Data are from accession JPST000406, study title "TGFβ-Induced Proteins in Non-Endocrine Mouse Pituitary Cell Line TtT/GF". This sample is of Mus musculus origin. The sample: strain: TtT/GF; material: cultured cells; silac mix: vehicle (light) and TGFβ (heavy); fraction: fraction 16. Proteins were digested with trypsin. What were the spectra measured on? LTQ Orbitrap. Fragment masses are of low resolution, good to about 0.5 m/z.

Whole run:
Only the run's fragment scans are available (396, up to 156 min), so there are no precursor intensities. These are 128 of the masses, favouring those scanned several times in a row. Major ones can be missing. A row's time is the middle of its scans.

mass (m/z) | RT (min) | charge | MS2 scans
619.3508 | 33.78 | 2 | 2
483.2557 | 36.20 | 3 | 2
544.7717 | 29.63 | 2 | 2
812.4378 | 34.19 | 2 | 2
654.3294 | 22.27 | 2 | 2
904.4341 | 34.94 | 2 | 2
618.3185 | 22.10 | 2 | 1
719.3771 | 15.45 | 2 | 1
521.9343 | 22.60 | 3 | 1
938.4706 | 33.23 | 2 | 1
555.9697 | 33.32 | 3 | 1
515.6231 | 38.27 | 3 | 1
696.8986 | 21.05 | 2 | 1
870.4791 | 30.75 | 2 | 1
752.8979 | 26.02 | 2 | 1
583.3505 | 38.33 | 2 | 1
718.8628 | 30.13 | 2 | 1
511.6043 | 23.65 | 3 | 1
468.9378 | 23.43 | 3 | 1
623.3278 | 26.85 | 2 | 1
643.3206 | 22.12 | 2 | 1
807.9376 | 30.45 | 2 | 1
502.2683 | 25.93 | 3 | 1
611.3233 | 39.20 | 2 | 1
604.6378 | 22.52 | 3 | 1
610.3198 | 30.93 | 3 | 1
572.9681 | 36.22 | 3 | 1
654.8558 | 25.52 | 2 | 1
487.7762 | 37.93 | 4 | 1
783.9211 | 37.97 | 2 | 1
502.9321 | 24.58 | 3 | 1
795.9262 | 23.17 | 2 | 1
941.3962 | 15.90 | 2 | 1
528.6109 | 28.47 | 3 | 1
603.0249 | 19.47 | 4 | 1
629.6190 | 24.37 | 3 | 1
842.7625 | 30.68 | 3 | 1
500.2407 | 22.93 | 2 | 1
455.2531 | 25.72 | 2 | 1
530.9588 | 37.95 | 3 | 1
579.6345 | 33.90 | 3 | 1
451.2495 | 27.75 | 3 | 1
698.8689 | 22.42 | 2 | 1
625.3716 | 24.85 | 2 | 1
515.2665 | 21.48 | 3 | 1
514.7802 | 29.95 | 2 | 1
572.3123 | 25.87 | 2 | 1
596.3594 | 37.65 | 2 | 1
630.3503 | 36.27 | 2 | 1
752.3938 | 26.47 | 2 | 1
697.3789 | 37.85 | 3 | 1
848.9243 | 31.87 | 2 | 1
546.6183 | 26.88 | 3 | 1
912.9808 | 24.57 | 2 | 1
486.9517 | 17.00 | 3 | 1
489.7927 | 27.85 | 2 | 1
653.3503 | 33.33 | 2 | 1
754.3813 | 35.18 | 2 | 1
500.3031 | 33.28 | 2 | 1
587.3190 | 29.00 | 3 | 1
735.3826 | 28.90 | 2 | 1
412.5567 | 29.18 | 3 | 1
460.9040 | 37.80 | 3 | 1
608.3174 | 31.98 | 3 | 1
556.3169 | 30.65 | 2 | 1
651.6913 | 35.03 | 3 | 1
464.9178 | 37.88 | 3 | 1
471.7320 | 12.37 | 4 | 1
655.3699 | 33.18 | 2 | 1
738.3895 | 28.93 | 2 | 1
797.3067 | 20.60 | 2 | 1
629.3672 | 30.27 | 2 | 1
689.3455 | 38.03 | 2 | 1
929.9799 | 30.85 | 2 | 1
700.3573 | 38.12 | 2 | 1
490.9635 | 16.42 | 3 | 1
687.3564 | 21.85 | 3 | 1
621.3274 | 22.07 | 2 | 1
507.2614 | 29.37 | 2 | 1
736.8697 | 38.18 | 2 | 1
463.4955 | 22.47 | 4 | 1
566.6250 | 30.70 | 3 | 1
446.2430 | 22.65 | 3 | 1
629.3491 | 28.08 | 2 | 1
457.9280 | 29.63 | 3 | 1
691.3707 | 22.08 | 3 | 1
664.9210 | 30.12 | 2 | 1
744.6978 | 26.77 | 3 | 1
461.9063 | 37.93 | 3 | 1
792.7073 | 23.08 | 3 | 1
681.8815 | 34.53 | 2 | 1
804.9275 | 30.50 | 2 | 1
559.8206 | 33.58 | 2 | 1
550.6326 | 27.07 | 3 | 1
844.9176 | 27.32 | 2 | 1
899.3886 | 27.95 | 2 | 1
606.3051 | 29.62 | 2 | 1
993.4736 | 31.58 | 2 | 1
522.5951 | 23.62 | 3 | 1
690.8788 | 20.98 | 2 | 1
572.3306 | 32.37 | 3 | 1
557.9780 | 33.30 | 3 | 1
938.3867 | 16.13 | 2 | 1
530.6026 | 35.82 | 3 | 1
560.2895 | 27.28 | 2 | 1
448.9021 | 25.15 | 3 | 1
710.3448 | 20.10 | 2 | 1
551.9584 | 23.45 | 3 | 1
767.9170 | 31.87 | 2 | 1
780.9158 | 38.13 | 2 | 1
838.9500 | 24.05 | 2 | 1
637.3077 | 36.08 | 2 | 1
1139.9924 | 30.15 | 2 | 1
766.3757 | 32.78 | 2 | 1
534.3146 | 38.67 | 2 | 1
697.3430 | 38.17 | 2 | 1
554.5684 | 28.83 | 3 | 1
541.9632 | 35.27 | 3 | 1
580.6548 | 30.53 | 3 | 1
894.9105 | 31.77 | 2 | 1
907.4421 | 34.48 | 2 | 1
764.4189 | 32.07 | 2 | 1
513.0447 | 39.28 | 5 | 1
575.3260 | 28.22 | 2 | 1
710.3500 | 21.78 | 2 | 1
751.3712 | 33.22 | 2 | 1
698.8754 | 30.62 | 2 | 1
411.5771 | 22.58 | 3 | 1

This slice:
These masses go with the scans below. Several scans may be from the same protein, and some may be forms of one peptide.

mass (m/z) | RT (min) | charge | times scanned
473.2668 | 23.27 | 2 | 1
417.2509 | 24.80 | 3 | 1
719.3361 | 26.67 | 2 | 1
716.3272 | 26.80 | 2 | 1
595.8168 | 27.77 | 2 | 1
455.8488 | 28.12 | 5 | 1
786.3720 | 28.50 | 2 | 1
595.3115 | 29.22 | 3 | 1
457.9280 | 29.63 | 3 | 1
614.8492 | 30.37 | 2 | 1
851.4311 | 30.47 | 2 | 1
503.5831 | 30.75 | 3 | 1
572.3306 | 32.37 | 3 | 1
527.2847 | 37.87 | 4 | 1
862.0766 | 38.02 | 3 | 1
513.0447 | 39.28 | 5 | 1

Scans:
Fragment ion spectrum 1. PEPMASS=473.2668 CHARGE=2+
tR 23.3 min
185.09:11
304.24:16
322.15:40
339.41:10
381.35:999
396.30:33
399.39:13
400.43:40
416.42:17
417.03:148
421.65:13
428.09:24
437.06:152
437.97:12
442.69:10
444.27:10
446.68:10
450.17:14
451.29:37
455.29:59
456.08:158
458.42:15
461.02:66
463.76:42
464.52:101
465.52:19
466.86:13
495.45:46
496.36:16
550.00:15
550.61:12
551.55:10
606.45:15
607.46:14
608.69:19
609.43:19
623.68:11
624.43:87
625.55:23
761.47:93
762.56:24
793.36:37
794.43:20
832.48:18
Plausible peptides:
1. LAHEVGWK[+6.0201] (99%)
Peak annotations: y6++ at 381.35, y3 at 396.30, y7++ at 417.03, b4 at 451.29, p-H2O++ at 464.52, y4 at 495.45, y4 isotope at 496.36, y5 at 624.43, y5 isotope at 625.55, y6 at 761.47, y6 isotope at 762.56, b7 at 793.36, b7 isotope at 794.43

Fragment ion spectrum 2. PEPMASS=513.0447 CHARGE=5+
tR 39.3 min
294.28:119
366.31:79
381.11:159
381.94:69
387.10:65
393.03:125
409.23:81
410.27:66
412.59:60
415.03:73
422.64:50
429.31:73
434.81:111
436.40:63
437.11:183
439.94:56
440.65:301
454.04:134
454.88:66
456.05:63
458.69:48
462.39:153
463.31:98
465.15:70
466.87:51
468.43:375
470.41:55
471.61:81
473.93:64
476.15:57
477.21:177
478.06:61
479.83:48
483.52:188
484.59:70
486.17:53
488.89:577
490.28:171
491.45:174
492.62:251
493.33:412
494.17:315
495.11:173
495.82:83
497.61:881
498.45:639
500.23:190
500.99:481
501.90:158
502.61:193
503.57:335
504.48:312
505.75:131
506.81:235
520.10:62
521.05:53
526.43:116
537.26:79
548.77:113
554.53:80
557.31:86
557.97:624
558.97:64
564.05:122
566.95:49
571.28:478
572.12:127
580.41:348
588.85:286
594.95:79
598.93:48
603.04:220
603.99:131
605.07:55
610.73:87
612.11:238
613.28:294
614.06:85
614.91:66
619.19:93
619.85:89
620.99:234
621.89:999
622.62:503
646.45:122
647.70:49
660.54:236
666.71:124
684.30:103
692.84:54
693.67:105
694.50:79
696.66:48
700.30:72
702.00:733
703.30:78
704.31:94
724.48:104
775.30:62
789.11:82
Plausible peptides:
1. HHC[+57.0215]EPYTSFC[+57.0215]QEIYSHTK[+6.0201]PK[+6.0201] (50%)
Peak annotations: b10+++ at 440.65, y11+++ at 468.43, y8++ at 493.33, b8++ at 506.81, b4 or b13+++ at 564.05, b9++ or y14+++ at 580.41, y10++ at 621.89, b10++ at 660.54, y11++ at 702.00, b11++ at 724.48, b12++ at 789.11

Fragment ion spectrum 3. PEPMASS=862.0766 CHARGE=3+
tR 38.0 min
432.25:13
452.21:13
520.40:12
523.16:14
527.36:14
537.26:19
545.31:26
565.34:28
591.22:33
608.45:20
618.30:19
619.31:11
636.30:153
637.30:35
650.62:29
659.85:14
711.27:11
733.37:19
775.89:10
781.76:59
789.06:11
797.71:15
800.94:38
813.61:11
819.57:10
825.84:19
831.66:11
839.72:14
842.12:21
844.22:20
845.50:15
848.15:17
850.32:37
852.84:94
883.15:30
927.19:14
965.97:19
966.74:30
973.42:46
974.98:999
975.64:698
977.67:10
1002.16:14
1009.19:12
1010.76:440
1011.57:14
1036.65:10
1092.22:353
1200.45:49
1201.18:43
Plausible peptides:
1. ALGC[+57.0215]YAPSSQQGAASVESSGLHSASR[+6.0201] (90%)
Peak annotations: y5-H2O at 545.31, b5 at 565.34, b6 at 636.30, y20+++ at 650.62, y23+++ at 781.76, y24+++ at 800.94, y20++ at 974.98, y21++ at 1010.76, y22++ at 1092.22, y24++ at 1200.45

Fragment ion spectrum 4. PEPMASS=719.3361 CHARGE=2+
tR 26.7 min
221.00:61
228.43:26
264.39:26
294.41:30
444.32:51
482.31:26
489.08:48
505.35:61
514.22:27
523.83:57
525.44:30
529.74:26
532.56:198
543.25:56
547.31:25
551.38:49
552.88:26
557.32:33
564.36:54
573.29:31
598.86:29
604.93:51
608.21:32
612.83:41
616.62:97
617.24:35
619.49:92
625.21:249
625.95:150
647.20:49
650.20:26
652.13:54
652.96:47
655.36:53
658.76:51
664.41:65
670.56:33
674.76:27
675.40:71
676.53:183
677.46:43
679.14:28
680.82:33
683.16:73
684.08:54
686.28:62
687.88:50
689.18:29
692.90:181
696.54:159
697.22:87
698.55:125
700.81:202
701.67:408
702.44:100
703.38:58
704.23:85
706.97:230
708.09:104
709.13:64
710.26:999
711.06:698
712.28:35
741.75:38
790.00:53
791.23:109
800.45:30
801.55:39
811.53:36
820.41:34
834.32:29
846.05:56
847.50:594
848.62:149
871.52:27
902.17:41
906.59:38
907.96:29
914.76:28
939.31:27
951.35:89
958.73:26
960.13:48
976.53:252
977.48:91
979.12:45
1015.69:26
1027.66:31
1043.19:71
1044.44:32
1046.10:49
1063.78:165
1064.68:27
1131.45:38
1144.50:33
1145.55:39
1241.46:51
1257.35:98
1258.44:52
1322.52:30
Plausible peptides:
1. GMWSEGNGSHTIR[+6.0201] (99%)
Peak annotations: y2 at 294.41, b4-H2O at 444.32, y4 or y10++ at 532.56, b5-H2O at 573.29, y11-H2O++ at 616.62, y5 at 619.49, y6 at 676.53, y6 isotope at 677.46, p-H2O++ at 710.26, b8-H2O at 801.55, y8 at 847.50, y8 isotope at 848.62, b9 at 906.59, y9 at 976.53, y9 isotope at 977.48, y10 at 1063.78, y10 isotope at 1064.68, b11 at 1144.50

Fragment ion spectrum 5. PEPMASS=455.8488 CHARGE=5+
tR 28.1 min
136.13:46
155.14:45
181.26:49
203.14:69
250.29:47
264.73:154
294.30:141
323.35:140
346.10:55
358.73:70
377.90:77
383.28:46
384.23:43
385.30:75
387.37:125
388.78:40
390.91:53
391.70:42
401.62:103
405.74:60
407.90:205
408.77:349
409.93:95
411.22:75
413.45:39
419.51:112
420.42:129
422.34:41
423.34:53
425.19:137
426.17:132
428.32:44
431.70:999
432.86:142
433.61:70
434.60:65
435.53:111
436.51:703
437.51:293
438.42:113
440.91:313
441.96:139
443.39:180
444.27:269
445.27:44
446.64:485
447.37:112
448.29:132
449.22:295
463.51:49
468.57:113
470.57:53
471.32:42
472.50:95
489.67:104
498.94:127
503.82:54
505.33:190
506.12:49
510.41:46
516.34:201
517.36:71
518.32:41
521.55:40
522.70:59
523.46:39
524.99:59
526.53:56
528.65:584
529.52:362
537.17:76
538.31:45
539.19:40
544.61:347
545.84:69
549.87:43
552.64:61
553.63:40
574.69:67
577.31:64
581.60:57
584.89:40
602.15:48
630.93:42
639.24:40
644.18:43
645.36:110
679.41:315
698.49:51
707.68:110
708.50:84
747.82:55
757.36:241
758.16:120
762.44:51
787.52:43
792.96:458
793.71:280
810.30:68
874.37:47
Plausible peptides:
1. SR[+6.0201]HEEHER[+6.0201]PPFVAYPHLR[+6.0201] (90%)
Peak annotations: Y immonium at 136.13, y1 at 181.26, b2 at 250.29, y2 at 294.30, b5++ at 323.35, b3 at 387.37, y7++ or y3 at 431.70, b11+++ at 472.50, y12+++ at 498.94, b4 at 516.34, b4 isotope at 517.36, y4 at 528.65, y13+++ at 544.61, b5 at 645.36, b13++ at 792.96

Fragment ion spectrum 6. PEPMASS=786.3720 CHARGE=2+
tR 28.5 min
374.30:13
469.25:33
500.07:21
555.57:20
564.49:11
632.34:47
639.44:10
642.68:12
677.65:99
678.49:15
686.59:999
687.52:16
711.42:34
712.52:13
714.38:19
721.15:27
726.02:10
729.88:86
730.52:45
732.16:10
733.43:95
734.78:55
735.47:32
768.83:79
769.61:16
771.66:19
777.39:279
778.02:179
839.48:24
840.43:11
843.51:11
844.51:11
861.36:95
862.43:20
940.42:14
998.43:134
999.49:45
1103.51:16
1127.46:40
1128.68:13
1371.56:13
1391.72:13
Plausible peptides:
1. ISPFEHQTYC[+57.0215]QR[+6.0201] (99%)
Peak annotations: y3 at 469.25, y7++ at 500.07, y4 at 632.34, y10-H2O++ at 677.65, y10++ at 686.59, b6 at 711.42, b6 isotope at 712.52, y11++ at 729.88, y5 at 733.43, p-H2O++ at 777.39, b7 at 839.48, b7 isotope at 840.43, y6 at 861.36, y6 isotope at 862.43, b8 at 940.42, y7 at 998.43, y7 isotope at 999.49, b9 at 1103.51, y8 at 1127.46

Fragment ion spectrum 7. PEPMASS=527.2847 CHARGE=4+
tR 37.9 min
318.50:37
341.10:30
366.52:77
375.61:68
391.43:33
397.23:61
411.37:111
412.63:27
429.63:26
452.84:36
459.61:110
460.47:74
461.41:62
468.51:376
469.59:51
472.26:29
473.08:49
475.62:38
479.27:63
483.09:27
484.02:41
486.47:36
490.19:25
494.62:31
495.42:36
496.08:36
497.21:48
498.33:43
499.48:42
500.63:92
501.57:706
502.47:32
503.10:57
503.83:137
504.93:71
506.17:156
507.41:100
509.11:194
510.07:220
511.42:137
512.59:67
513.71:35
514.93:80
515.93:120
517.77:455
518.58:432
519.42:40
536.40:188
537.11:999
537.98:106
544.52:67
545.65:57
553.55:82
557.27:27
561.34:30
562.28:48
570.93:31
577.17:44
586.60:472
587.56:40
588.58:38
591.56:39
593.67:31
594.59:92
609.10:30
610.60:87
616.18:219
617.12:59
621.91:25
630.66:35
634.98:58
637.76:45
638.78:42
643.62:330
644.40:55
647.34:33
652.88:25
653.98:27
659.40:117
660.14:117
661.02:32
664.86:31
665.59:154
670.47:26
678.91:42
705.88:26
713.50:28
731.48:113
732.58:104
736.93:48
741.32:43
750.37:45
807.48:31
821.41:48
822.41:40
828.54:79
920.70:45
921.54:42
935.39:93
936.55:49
Plausible peptides:
1. IM[+15.9949]R[+6.0201]PDDANVAGNVHGGTILK[+6.0201] (98%)
Peak annotations: b7++ at 411.37, b8++ at 468.51, y10++ at 501.57, b9++ at 517.77, y11++ or y5 at 537.11, b10++ at 553.55, y12++ at 586.60, y6 at 594.59, y18+++ at 616.18, y13++ at 643.62, y7 at 731.48, b6 at 750.37, b7 at 821.41, b8 at 935.39, b8 isotope at 936.55

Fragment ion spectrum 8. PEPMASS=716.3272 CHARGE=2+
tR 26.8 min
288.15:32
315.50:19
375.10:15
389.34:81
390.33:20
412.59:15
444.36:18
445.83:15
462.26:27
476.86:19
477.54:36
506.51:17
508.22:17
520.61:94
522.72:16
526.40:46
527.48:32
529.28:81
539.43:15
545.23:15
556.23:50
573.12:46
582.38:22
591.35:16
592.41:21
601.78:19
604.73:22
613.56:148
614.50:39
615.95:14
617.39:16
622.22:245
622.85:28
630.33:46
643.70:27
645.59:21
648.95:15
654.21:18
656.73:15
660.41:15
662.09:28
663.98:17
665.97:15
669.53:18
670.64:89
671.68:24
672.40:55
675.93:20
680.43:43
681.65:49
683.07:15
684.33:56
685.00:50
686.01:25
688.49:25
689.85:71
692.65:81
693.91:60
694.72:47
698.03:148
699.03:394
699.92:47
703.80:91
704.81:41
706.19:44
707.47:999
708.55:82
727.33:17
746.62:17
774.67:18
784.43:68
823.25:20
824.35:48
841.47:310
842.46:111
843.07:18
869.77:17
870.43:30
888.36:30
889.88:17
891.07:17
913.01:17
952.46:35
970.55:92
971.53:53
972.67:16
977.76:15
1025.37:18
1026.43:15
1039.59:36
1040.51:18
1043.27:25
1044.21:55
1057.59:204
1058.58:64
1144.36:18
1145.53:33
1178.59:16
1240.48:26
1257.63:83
Compared with scan 4, the neutral mass is about 6.02 Da lighter. Moved by the same mass: that scan's y2 to 288.15, y6 to 670.64, y8 to 841.47, y9 to 970.55, y10 to 1057.59.
Plausible peptides:
1. GMWSEGNGSHTIR (99%)
Peak annotations: y2 at 288.15, y3 at 389.34, y3 isotope at 390.33, b4 at 462.26, y10-H2O++ at 520.61, y4 at 526.40, y10++ at 529.28, y5 or y11-H2O++ at 613.56, y11++ at 622.22, b6-H2O at 630.33, y6 at 670.64, y6 isotope at 671.68, p-H2O++ at 707.47, y7 at 784.43, y8 at 841.47, y8 isotope at 842.46, b9-H2O at 888.36, y9-H2O at 952.46, y9 at 970.55, y9 isotope at 971.53, y10-H2O at 1039.59, y10 at 1057.59, y10 isotope at 1058.58, b12 at 1257.63

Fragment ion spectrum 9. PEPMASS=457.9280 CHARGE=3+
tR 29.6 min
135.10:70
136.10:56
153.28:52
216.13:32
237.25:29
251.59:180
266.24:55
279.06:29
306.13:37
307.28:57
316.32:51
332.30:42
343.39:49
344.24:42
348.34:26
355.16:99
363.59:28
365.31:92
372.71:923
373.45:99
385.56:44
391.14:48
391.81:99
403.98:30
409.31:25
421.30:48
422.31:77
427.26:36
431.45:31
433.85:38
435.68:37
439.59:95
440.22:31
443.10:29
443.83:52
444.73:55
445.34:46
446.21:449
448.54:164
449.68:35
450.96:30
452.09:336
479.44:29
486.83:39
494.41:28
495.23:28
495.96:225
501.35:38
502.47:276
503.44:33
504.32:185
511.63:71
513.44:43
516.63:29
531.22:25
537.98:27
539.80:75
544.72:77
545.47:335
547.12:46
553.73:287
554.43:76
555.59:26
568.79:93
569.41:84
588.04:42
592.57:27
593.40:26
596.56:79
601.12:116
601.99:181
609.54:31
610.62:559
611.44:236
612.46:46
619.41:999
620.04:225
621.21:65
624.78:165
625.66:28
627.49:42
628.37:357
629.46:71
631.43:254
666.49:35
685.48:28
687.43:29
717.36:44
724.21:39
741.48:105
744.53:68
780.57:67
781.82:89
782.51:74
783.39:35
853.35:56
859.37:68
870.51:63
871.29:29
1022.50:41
Plausible peptides:
1. K[+6.0201]TNYDIEHVIK[+6.0201] (99%)
Peak annotations: y1 at 153.28, y4++ at 251.59, y2 at 266.24, y3 at 365.31, y6++ at 372.71, p-H2O+++ at 452.09, y4 at 502.47, y4 isotope at 503.44, b8++ at 504.32, b4 at 513.44, b9++ at 553.73, y9++ at 568.79, b10++ at 610.62, y10++ at 619.41, b5 at 628.37, b5 isotope at 629.46, y5 at 631.43, b6 at 741.48, y6 at 744.53, b7 at 870.51

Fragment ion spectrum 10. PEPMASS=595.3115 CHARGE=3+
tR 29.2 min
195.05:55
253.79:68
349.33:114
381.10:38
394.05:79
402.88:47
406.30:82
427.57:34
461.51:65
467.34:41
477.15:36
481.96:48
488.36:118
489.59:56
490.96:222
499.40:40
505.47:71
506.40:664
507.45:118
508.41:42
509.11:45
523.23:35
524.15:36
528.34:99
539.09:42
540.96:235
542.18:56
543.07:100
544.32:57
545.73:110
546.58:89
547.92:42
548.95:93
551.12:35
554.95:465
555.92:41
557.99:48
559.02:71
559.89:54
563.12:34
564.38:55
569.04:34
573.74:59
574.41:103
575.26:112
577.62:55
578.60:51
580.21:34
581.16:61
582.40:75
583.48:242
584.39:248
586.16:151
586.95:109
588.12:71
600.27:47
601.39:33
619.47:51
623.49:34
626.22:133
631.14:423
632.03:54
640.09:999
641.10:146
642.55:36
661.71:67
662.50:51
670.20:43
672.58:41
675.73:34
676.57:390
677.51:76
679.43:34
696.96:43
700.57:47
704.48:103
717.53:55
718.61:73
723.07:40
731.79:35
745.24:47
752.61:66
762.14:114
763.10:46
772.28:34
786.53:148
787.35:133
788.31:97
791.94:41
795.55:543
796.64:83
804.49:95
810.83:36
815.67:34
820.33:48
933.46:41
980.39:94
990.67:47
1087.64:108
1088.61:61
Plausible peptides:
1. GHPGPPGPPGEQGLPGAAGK[+6.0201] (99%)
Peak annotations: b2 at 195.05, b4 or b8++ at 349.33, y6-H2O at 488.36, b11++ at 490.96, y6 at 506.40, y6 isotope at 507.45, b12++ at 554.95, b13-H2O++ at 574.41, b7-H2O at 582.40, b13++ at 583.48, b7 at 600.27, y7 at 619.47, b14-H2O++ at 631.14, b14++ at 640.09, y8 at 676.57, y8 isotope at 677.51, y9-H2O or y18-H2O++ at 786.53, y18++ at 795.55, y9 at 804.49, b11 at 980.39, y11 at 990.67, y12 at 1087.64, y12 isotope at 1088.61

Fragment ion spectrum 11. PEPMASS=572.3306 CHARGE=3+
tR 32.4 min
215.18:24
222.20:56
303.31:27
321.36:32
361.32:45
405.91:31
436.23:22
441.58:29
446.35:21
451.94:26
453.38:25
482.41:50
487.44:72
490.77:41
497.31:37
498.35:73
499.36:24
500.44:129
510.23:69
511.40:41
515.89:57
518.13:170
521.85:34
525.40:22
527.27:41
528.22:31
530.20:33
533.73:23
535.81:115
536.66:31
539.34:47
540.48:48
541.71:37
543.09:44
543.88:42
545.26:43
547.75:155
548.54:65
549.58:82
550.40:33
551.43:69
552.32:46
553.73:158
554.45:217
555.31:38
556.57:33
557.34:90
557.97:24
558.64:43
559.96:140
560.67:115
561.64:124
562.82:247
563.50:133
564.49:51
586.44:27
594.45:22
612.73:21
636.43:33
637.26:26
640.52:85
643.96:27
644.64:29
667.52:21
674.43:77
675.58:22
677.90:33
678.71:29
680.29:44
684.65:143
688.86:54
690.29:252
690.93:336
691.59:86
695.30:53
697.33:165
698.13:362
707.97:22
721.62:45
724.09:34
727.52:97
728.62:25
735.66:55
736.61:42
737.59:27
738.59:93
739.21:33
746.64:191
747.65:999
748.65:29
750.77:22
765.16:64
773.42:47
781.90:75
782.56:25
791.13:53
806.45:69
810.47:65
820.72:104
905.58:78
Plausible peptides:
1. SK[+6.0201]VDEAVAVLQAHHAK[+6.0201] (90%)
Peak annotations: b2 at 222.20, y3 at 361.32, b4 at 436.23, y4 at 498.35, y4 isotope at 499.36, b6 at 636.43, y12++ at 640.52, y6 at 697.33, y13++ at 698.13, b14++ at 746.64, y14++ at 747.65, b8 at 806.45, y7 at 810.47, b9 at 905.58

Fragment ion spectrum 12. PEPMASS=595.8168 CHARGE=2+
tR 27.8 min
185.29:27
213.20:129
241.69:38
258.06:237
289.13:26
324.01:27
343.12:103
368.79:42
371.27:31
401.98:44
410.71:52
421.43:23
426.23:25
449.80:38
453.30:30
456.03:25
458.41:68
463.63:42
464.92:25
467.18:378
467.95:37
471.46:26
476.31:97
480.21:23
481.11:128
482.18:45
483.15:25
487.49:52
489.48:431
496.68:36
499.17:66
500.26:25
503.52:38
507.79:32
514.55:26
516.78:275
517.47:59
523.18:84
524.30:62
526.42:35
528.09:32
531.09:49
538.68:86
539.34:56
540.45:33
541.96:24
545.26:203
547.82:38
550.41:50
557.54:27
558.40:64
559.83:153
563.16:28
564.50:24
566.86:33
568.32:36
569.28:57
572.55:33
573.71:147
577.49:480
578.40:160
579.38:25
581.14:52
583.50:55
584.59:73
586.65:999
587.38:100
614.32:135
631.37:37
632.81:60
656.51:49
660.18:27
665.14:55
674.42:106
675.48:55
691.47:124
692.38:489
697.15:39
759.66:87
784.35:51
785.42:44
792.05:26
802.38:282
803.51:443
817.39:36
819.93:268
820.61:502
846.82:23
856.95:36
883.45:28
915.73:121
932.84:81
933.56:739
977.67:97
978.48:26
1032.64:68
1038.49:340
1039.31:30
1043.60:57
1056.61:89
Plausible peptides:
1. TGVIQDTWHK[+6.0201] (99%)
Peak annotations: b3 at 258.06, a4 at 343.12, b4 at 371.27, y7++ at 467.18, y3 at 476.31, b5 at 499.17, b5 isotope at 500.26, y8++ at 516.78, y9++ at 545.26, y4 at 577.49, y4 isotope at 578.40, p-H2O++ at 586.65, b6 at 614.32, y5-H2O at 674.42, y5 at 692.38, y6-H2O at 802.38, y6 at 820.61, b8-H2O at 883.45, y7 at 933.56, y8 at 1032.64, b9 at 1038.49, b9 isotope at 1039.31

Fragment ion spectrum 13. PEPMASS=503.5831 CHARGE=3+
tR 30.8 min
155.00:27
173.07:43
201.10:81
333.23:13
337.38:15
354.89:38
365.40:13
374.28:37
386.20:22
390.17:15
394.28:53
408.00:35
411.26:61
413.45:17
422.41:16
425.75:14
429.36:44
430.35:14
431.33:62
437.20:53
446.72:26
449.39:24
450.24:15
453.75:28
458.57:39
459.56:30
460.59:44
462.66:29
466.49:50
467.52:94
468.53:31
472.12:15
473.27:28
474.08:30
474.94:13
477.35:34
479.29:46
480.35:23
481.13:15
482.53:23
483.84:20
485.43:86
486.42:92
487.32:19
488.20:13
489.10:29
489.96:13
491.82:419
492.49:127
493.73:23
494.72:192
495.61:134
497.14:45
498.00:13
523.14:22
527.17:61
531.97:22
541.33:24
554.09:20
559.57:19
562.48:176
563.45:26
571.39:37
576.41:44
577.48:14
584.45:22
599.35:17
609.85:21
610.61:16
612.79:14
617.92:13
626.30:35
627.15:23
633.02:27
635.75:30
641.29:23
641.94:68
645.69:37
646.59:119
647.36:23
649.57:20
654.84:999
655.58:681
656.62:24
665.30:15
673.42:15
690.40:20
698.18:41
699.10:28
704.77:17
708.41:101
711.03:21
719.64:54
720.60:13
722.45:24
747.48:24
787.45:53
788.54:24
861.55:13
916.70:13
Plausible peptides:
1. AEGQAHQPNFTFR[+6.0201] (99%)
Peak annotations: a2 at 173.07, b2 at 201.10, b4 at 386.20, b9++ at 467.52, y9++ at 562.48, y4 at 576.41, y4 isotope at 577.48, y11++ at 654.84, y5 at 690.40, b7 at 722.45, y6 at 787.45, y6 isotope at 788.54

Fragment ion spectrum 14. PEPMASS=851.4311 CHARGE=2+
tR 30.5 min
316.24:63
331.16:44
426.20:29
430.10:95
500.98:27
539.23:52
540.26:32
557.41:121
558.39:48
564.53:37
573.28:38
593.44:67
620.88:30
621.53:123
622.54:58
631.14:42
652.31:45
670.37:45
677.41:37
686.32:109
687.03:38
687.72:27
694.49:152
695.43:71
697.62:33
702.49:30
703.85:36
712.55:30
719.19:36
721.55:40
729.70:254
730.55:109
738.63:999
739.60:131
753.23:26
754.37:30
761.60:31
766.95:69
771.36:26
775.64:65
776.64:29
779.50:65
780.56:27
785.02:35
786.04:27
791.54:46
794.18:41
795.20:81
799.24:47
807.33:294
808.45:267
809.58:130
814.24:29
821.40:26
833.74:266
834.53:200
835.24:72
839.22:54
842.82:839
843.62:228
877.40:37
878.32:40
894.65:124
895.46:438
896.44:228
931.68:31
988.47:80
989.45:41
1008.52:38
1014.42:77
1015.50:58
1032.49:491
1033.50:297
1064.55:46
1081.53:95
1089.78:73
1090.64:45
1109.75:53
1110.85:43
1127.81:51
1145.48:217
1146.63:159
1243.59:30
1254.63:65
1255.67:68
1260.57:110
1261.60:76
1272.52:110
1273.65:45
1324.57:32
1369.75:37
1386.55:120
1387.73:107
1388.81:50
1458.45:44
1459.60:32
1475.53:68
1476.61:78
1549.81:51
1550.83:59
Plausible peptides:
1. LISQDIHSNTYNYK[+6.0201] (99%)
Peak annotations: y2 at 316.24, y3 at 430.10, b5-H2O at 539.23, b5 at 557.41, b5 isotope at 558.39, y4 at 593.44, b6-H2O at 652.31, b6 at 670.37, y5-NH3 at 677.41, y5 at 694.49, y5 isotope at 695.43, y12++ at 738.63, y13++ at 795.20, b7 at 807.33, p-H2O++ at 842.82, y7-NH3 at 878.32, b8 at 894.65, y7 at 895.46, y7 isotope at 896.44, b9 at 1008.52, y8-H2O at 1014.42, y8 at 1032.49, y8 isotope at 1033.50, a10 at 1081.53, b10 at 1109.75, b10 isotope at 1110.85, y9 at 1145.48, y9 isotope at 1146.63, y10-NH3 at 1243.59, b11-H2O at 1254.63, b11-NH3 at 1255.67, y10 at 1260.57, y10 isotope at 1261.60, b11 at 1272.52, b11 isotope at 1273.65, b12-NH3 at 1369.75, b12 at 1386.55, b12 isotope at 1387.73, b13 at 1549.81, b13 isotope at 1550.83

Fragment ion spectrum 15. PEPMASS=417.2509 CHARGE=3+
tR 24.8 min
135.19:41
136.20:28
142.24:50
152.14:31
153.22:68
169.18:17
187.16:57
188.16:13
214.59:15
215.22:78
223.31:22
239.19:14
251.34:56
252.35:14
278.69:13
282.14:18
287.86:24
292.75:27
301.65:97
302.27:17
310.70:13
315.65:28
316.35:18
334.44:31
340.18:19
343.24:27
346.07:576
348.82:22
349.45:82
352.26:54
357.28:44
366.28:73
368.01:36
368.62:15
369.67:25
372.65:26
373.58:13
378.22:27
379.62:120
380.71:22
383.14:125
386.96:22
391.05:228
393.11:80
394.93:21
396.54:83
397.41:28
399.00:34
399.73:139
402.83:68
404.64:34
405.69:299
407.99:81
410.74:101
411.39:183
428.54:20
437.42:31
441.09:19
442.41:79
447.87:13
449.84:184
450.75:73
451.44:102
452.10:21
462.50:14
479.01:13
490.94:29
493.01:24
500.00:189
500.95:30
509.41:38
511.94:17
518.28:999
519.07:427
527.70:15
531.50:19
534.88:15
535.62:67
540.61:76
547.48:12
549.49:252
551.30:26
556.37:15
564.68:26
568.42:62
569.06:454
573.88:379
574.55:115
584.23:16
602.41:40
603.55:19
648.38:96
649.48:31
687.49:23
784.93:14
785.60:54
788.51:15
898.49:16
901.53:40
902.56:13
Plausible peptides:
1. LTHLHEGLPVK[+6.0201] (99%)
Peak annotations: y1 at 153.22, a2 at 187.16, b2 at 215.22, b5++ at 301.65, y9+++ at 346.07, y3 at 349.45, b3 at 352.26, b6++ at 366.28, y10+++ at 379.62, y7++ at 393.11, p-H2O+++ at 411.39, y8++ at 449.84, b8++ at 451.44, b9++ at 500.00, y9++ at 518.28, b10++ at 549.49, y10++ at 569.06, b5 at 602.41, b5 isotope at 603.55, y6 at 648.38, y6 isotope at 649.48, y7 at 785.60, b8 at 901.53, b8 isotope at 902.56

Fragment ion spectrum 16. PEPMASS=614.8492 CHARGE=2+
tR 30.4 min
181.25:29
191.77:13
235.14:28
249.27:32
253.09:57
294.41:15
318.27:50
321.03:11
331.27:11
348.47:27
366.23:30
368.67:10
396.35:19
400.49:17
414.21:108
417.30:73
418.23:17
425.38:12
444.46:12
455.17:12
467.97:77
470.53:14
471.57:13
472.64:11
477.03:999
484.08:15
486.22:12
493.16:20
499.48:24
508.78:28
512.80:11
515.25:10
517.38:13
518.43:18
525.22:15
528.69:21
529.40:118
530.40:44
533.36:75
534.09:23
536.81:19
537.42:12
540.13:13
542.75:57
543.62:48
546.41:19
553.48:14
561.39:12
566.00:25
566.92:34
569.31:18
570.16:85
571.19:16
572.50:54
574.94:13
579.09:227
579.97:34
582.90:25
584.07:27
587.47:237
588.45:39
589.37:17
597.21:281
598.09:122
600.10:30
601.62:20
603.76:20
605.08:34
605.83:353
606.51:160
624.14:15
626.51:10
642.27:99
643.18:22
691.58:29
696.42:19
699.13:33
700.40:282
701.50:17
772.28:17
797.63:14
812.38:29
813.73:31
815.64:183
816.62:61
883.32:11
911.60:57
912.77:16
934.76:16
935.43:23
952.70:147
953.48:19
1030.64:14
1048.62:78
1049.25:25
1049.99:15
Plausible peptides:
1. YLHDLGIVHR[+6.0201] (99%)
Peak annotations: y1 at 181.25, a2 at 249.27, y2 at 318.27, b3 at 414.21, y3 at 417.30, y3 isotope at 418.23, y8++ at 477.03, b4 at 529.40, y9++ at 533.36, y5 at 587.47, y5 isotope at 588.45, p-H2O++ at 605.83, b5 at 642.27, b5 isotope at 643.18, y6 at 700.40, y6 isotope at 701.50, b7 at 812.38, y7 at 815.64, y7 isotope at 816.62, b8 at 911.60, b8 isotope at 912.77, y8 at 952.70

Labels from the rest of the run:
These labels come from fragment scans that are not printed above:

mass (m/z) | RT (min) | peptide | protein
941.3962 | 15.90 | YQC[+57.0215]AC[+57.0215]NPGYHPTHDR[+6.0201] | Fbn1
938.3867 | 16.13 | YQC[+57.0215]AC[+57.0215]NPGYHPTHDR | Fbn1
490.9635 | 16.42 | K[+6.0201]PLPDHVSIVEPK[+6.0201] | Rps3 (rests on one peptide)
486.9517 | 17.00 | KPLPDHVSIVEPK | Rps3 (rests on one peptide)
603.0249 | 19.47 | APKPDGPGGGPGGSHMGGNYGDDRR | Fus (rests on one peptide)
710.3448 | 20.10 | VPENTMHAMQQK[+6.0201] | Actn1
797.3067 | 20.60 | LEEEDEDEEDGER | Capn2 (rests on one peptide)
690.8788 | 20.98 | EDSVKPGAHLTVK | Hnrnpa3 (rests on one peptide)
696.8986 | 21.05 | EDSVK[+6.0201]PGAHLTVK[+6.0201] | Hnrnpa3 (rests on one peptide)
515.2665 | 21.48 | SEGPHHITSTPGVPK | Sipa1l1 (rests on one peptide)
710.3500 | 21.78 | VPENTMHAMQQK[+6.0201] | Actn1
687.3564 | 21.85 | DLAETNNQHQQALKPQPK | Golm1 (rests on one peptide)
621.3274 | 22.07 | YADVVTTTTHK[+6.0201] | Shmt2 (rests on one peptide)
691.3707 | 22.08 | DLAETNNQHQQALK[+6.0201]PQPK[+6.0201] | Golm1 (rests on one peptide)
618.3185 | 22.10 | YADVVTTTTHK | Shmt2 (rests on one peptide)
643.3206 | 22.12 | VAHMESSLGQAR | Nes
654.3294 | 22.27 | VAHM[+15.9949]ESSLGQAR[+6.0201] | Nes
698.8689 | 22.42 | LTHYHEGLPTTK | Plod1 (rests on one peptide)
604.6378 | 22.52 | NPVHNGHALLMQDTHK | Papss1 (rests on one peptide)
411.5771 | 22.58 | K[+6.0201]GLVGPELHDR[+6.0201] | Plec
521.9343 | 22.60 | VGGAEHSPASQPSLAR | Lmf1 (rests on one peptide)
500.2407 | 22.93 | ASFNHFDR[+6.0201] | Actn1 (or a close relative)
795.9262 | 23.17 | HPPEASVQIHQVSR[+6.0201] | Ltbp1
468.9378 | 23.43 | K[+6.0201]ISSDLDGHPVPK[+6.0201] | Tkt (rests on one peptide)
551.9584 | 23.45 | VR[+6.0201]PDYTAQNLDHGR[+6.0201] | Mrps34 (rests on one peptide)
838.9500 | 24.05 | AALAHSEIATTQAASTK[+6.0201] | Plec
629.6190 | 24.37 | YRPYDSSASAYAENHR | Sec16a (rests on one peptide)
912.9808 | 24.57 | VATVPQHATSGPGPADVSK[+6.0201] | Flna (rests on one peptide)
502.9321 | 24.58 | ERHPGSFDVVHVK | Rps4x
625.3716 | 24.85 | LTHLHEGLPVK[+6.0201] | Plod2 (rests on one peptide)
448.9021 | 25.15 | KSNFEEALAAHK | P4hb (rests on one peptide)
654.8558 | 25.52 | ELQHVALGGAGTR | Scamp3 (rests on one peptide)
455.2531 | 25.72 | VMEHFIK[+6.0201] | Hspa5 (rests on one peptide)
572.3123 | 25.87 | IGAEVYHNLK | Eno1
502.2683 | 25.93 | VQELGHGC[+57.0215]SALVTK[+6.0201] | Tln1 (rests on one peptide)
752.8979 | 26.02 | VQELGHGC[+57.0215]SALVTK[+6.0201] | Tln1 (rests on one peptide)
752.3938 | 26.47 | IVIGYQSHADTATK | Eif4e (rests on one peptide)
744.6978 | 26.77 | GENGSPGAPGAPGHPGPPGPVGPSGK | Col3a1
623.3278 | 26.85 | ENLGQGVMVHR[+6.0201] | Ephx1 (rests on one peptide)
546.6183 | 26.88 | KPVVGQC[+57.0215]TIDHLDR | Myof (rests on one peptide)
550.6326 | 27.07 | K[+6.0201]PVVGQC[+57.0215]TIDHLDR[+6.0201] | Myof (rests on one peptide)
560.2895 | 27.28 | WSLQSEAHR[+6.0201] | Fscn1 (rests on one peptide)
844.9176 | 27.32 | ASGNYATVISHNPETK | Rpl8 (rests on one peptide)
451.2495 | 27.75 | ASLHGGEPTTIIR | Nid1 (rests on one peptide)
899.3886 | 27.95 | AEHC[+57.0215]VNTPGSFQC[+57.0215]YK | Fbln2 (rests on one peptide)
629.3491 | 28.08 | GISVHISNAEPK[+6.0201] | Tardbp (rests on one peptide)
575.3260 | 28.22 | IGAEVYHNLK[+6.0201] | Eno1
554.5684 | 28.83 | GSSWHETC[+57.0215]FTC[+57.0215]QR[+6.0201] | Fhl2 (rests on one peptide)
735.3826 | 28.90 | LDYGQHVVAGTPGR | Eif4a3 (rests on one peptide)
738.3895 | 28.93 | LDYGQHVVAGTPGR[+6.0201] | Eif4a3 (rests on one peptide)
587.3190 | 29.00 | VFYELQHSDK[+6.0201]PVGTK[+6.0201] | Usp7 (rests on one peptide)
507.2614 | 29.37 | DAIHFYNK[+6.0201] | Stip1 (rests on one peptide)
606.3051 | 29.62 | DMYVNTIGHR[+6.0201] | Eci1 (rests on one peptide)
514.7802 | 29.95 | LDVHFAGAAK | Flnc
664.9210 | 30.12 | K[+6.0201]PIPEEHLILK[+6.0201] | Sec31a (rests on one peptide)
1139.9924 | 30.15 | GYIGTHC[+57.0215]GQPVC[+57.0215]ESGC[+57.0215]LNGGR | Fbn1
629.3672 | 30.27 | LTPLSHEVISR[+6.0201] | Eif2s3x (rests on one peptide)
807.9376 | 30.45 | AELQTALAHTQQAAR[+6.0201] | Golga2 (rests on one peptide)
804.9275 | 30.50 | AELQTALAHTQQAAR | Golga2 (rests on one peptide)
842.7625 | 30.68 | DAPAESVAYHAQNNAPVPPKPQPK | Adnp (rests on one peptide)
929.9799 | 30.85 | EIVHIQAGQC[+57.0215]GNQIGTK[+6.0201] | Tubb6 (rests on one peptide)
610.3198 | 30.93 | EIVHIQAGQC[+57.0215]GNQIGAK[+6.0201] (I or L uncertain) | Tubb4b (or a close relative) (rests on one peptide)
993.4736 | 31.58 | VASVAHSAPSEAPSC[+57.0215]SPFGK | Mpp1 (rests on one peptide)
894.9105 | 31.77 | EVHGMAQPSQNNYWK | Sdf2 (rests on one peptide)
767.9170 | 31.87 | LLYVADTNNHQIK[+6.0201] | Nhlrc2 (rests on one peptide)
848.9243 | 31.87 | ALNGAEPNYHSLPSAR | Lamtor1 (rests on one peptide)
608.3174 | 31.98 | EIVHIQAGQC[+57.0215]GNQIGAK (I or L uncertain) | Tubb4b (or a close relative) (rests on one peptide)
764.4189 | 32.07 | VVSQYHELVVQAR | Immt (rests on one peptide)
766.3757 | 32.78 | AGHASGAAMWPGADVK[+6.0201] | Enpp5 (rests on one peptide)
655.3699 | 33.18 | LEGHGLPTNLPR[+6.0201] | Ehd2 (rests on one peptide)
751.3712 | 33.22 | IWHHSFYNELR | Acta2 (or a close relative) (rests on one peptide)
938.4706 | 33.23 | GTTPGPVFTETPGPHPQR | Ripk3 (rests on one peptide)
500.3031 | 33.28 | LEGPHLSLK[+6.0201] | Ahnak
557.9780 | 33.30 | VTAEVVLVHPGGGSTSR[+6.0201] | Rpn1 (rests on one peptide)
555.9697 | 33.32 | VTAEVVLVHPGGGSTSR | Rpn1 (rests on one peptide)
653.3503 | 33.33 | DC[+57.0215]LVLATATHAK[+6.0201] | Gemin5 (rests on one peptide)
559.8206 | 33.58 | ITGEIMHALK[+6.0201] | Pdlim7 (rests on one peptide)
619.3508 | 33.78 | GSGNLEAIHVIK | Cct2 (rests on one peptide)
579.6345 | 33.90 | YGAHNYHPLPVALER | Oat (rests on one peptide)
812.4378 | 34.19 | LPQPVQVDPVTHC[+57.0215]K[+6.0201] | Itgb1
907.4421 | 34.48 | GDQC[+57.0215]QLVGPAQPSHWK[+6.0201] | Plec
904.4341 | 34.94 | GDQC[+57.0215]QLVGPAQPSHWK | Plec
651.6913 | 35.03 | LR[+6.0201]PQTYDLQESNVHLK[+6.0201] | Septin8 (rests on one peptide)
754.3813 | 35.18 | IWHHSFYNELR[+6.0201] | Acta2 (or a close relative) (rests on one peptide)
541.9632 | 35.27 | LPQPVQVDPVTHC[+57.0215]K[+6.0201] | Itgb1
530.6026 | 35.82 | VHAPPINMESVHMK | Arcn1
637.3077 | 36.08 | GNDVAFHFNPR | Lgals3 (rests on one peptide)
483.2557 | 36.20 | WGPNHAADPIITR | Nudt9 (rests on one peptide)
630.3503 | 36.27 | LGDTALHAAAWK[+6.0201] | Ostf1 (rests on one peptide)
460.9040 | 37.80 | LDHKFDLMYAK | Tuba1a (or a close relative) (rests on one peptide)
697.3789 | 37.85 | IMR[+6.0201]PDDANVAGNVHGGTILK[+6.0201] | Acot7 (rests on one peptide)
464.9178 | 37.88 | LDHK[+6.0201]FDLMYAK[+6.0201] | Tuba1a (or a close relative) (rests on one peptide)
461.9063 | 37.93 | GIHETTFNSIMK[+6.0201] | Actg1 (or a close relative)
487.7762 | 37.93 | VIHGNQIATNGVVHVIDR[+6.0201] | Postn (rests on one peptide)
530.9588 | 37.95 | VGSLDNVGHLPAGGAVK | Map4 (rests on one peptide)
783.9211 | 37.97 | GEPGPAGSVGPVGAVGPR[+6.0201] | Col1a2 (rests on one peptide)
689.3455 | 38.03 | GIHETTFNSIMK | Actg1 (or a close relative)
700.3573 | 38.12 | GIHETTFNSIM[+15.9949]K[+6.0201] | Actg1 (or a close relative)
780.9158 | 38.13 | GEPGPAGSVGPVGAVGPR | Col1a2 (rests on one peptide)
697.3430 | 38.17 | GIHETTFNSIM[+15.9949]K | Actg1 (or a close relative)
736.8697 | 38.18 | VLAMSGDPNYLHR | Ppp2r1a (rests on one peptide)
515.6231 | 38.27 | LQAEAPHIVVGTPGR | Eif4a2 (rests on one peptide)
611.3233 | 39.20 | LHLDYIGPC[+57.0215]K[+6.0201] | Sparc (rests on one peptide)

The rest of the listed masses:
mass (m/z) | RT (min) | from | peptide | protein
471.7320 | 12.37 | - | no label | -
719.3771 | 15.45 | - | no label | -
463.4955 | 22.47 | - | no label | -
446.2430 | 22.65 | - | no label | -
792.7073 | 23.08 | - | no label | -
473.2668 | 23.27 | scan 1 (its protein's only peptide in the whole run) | LAHEVGWK[+6.0201] | Rpl13a (rests on one peptide)
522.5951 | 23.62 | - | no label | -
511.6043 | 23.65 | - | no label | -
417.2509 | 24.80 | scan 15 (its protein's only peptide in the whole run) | LTHLHEGLPVK[+6.0201] | Plod2 (rests on one peptide)
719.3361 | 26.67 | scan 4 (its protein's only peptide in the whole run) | GMWSEGNGSHTIR[+6.0201] | Snd1 (rests on one peptide)
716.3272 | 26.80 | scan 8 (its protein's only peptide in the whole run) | GMWSEGNGSHTIR | Snd1 (rests on one peptide)
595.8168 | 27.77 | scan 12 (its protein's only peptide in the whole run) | TGVIQDTWHK[+6.0201] | Rrbp1 (rests on one peptide)
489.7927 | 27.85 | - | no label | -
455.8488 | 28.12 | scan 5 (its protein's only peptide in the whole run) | SR[+6.0201]HEEHER[+6.0201]PPFVAYPHLR[+6.0201] | Cox6a1 (rests on one peptide)
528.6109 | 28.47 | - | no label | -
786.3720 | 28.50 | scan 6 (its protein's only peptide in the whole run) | ISPFEHQTYC[+57.0215]QR[+6.0201] | Mapk1 (or a close relative) (rests on one peptide)
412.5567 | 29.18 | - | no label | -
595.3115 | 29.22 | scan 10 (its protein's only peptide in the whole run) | GHPGPPGPPGEQGLPGAAGK[+6.0201] | Col5a1 (or a close relative) (rests on one peptide)
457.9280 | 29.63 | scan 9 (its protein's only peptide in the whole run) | K[+6.0201]TNYDIEHVIK[+6.0201] | Anxa6 (rests on one peptide)
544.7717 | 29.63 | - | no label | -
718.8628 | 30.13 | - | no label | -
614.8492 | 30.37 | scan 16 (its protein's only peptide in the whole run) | YLHDLGIVHR[+6.0201] | Camk1 (rests on one peptide)
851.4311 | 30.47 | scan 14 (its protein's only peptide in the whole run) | LISQDIHSNTYNYK[+6.0201] | Nmd3 (rests on one peptide)
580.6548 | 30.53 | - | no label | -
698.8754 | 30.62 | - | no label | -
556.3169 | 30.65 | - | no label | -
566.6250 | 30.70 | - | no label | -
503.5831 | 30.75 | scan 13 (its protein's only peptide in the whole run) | AEGQAHQPNFTFR[+6.0201] | Tarbp2 (rests on one peptide)
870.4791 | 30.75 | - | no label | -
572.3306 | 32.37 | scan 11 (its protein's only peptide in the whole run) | SK[+6.0201]VDEAVAVLQAHHAK[+6.0201] | Pabpc4 (rests on one peptide)
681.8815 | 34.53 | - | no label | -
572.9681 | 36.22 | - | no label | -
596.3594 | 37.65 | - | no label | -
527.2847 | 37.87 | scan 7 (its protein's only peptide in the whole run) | IM[+15.9949]R[+6.0201]PDDANVAGNVHGGTILK[+6.0201] | Acot7 (rests on one peptide)
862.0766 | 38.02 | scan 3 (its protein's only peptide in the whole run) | ALGC[+57.0215]YAPSSQQGAASVESSGLHSASR[+6.0201] | Epg5 (rests on one peptide)
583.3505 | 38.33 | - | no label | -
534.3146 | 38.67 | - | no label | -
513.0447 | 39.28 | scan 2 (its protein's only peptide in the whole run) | HHC[+57.0215]EPYTSFC[+57.0215]QEIYSHTK[+6.0201]PK[+6.0201] (only a guess) | Apoo, if the peptide is right (rests on one peptide)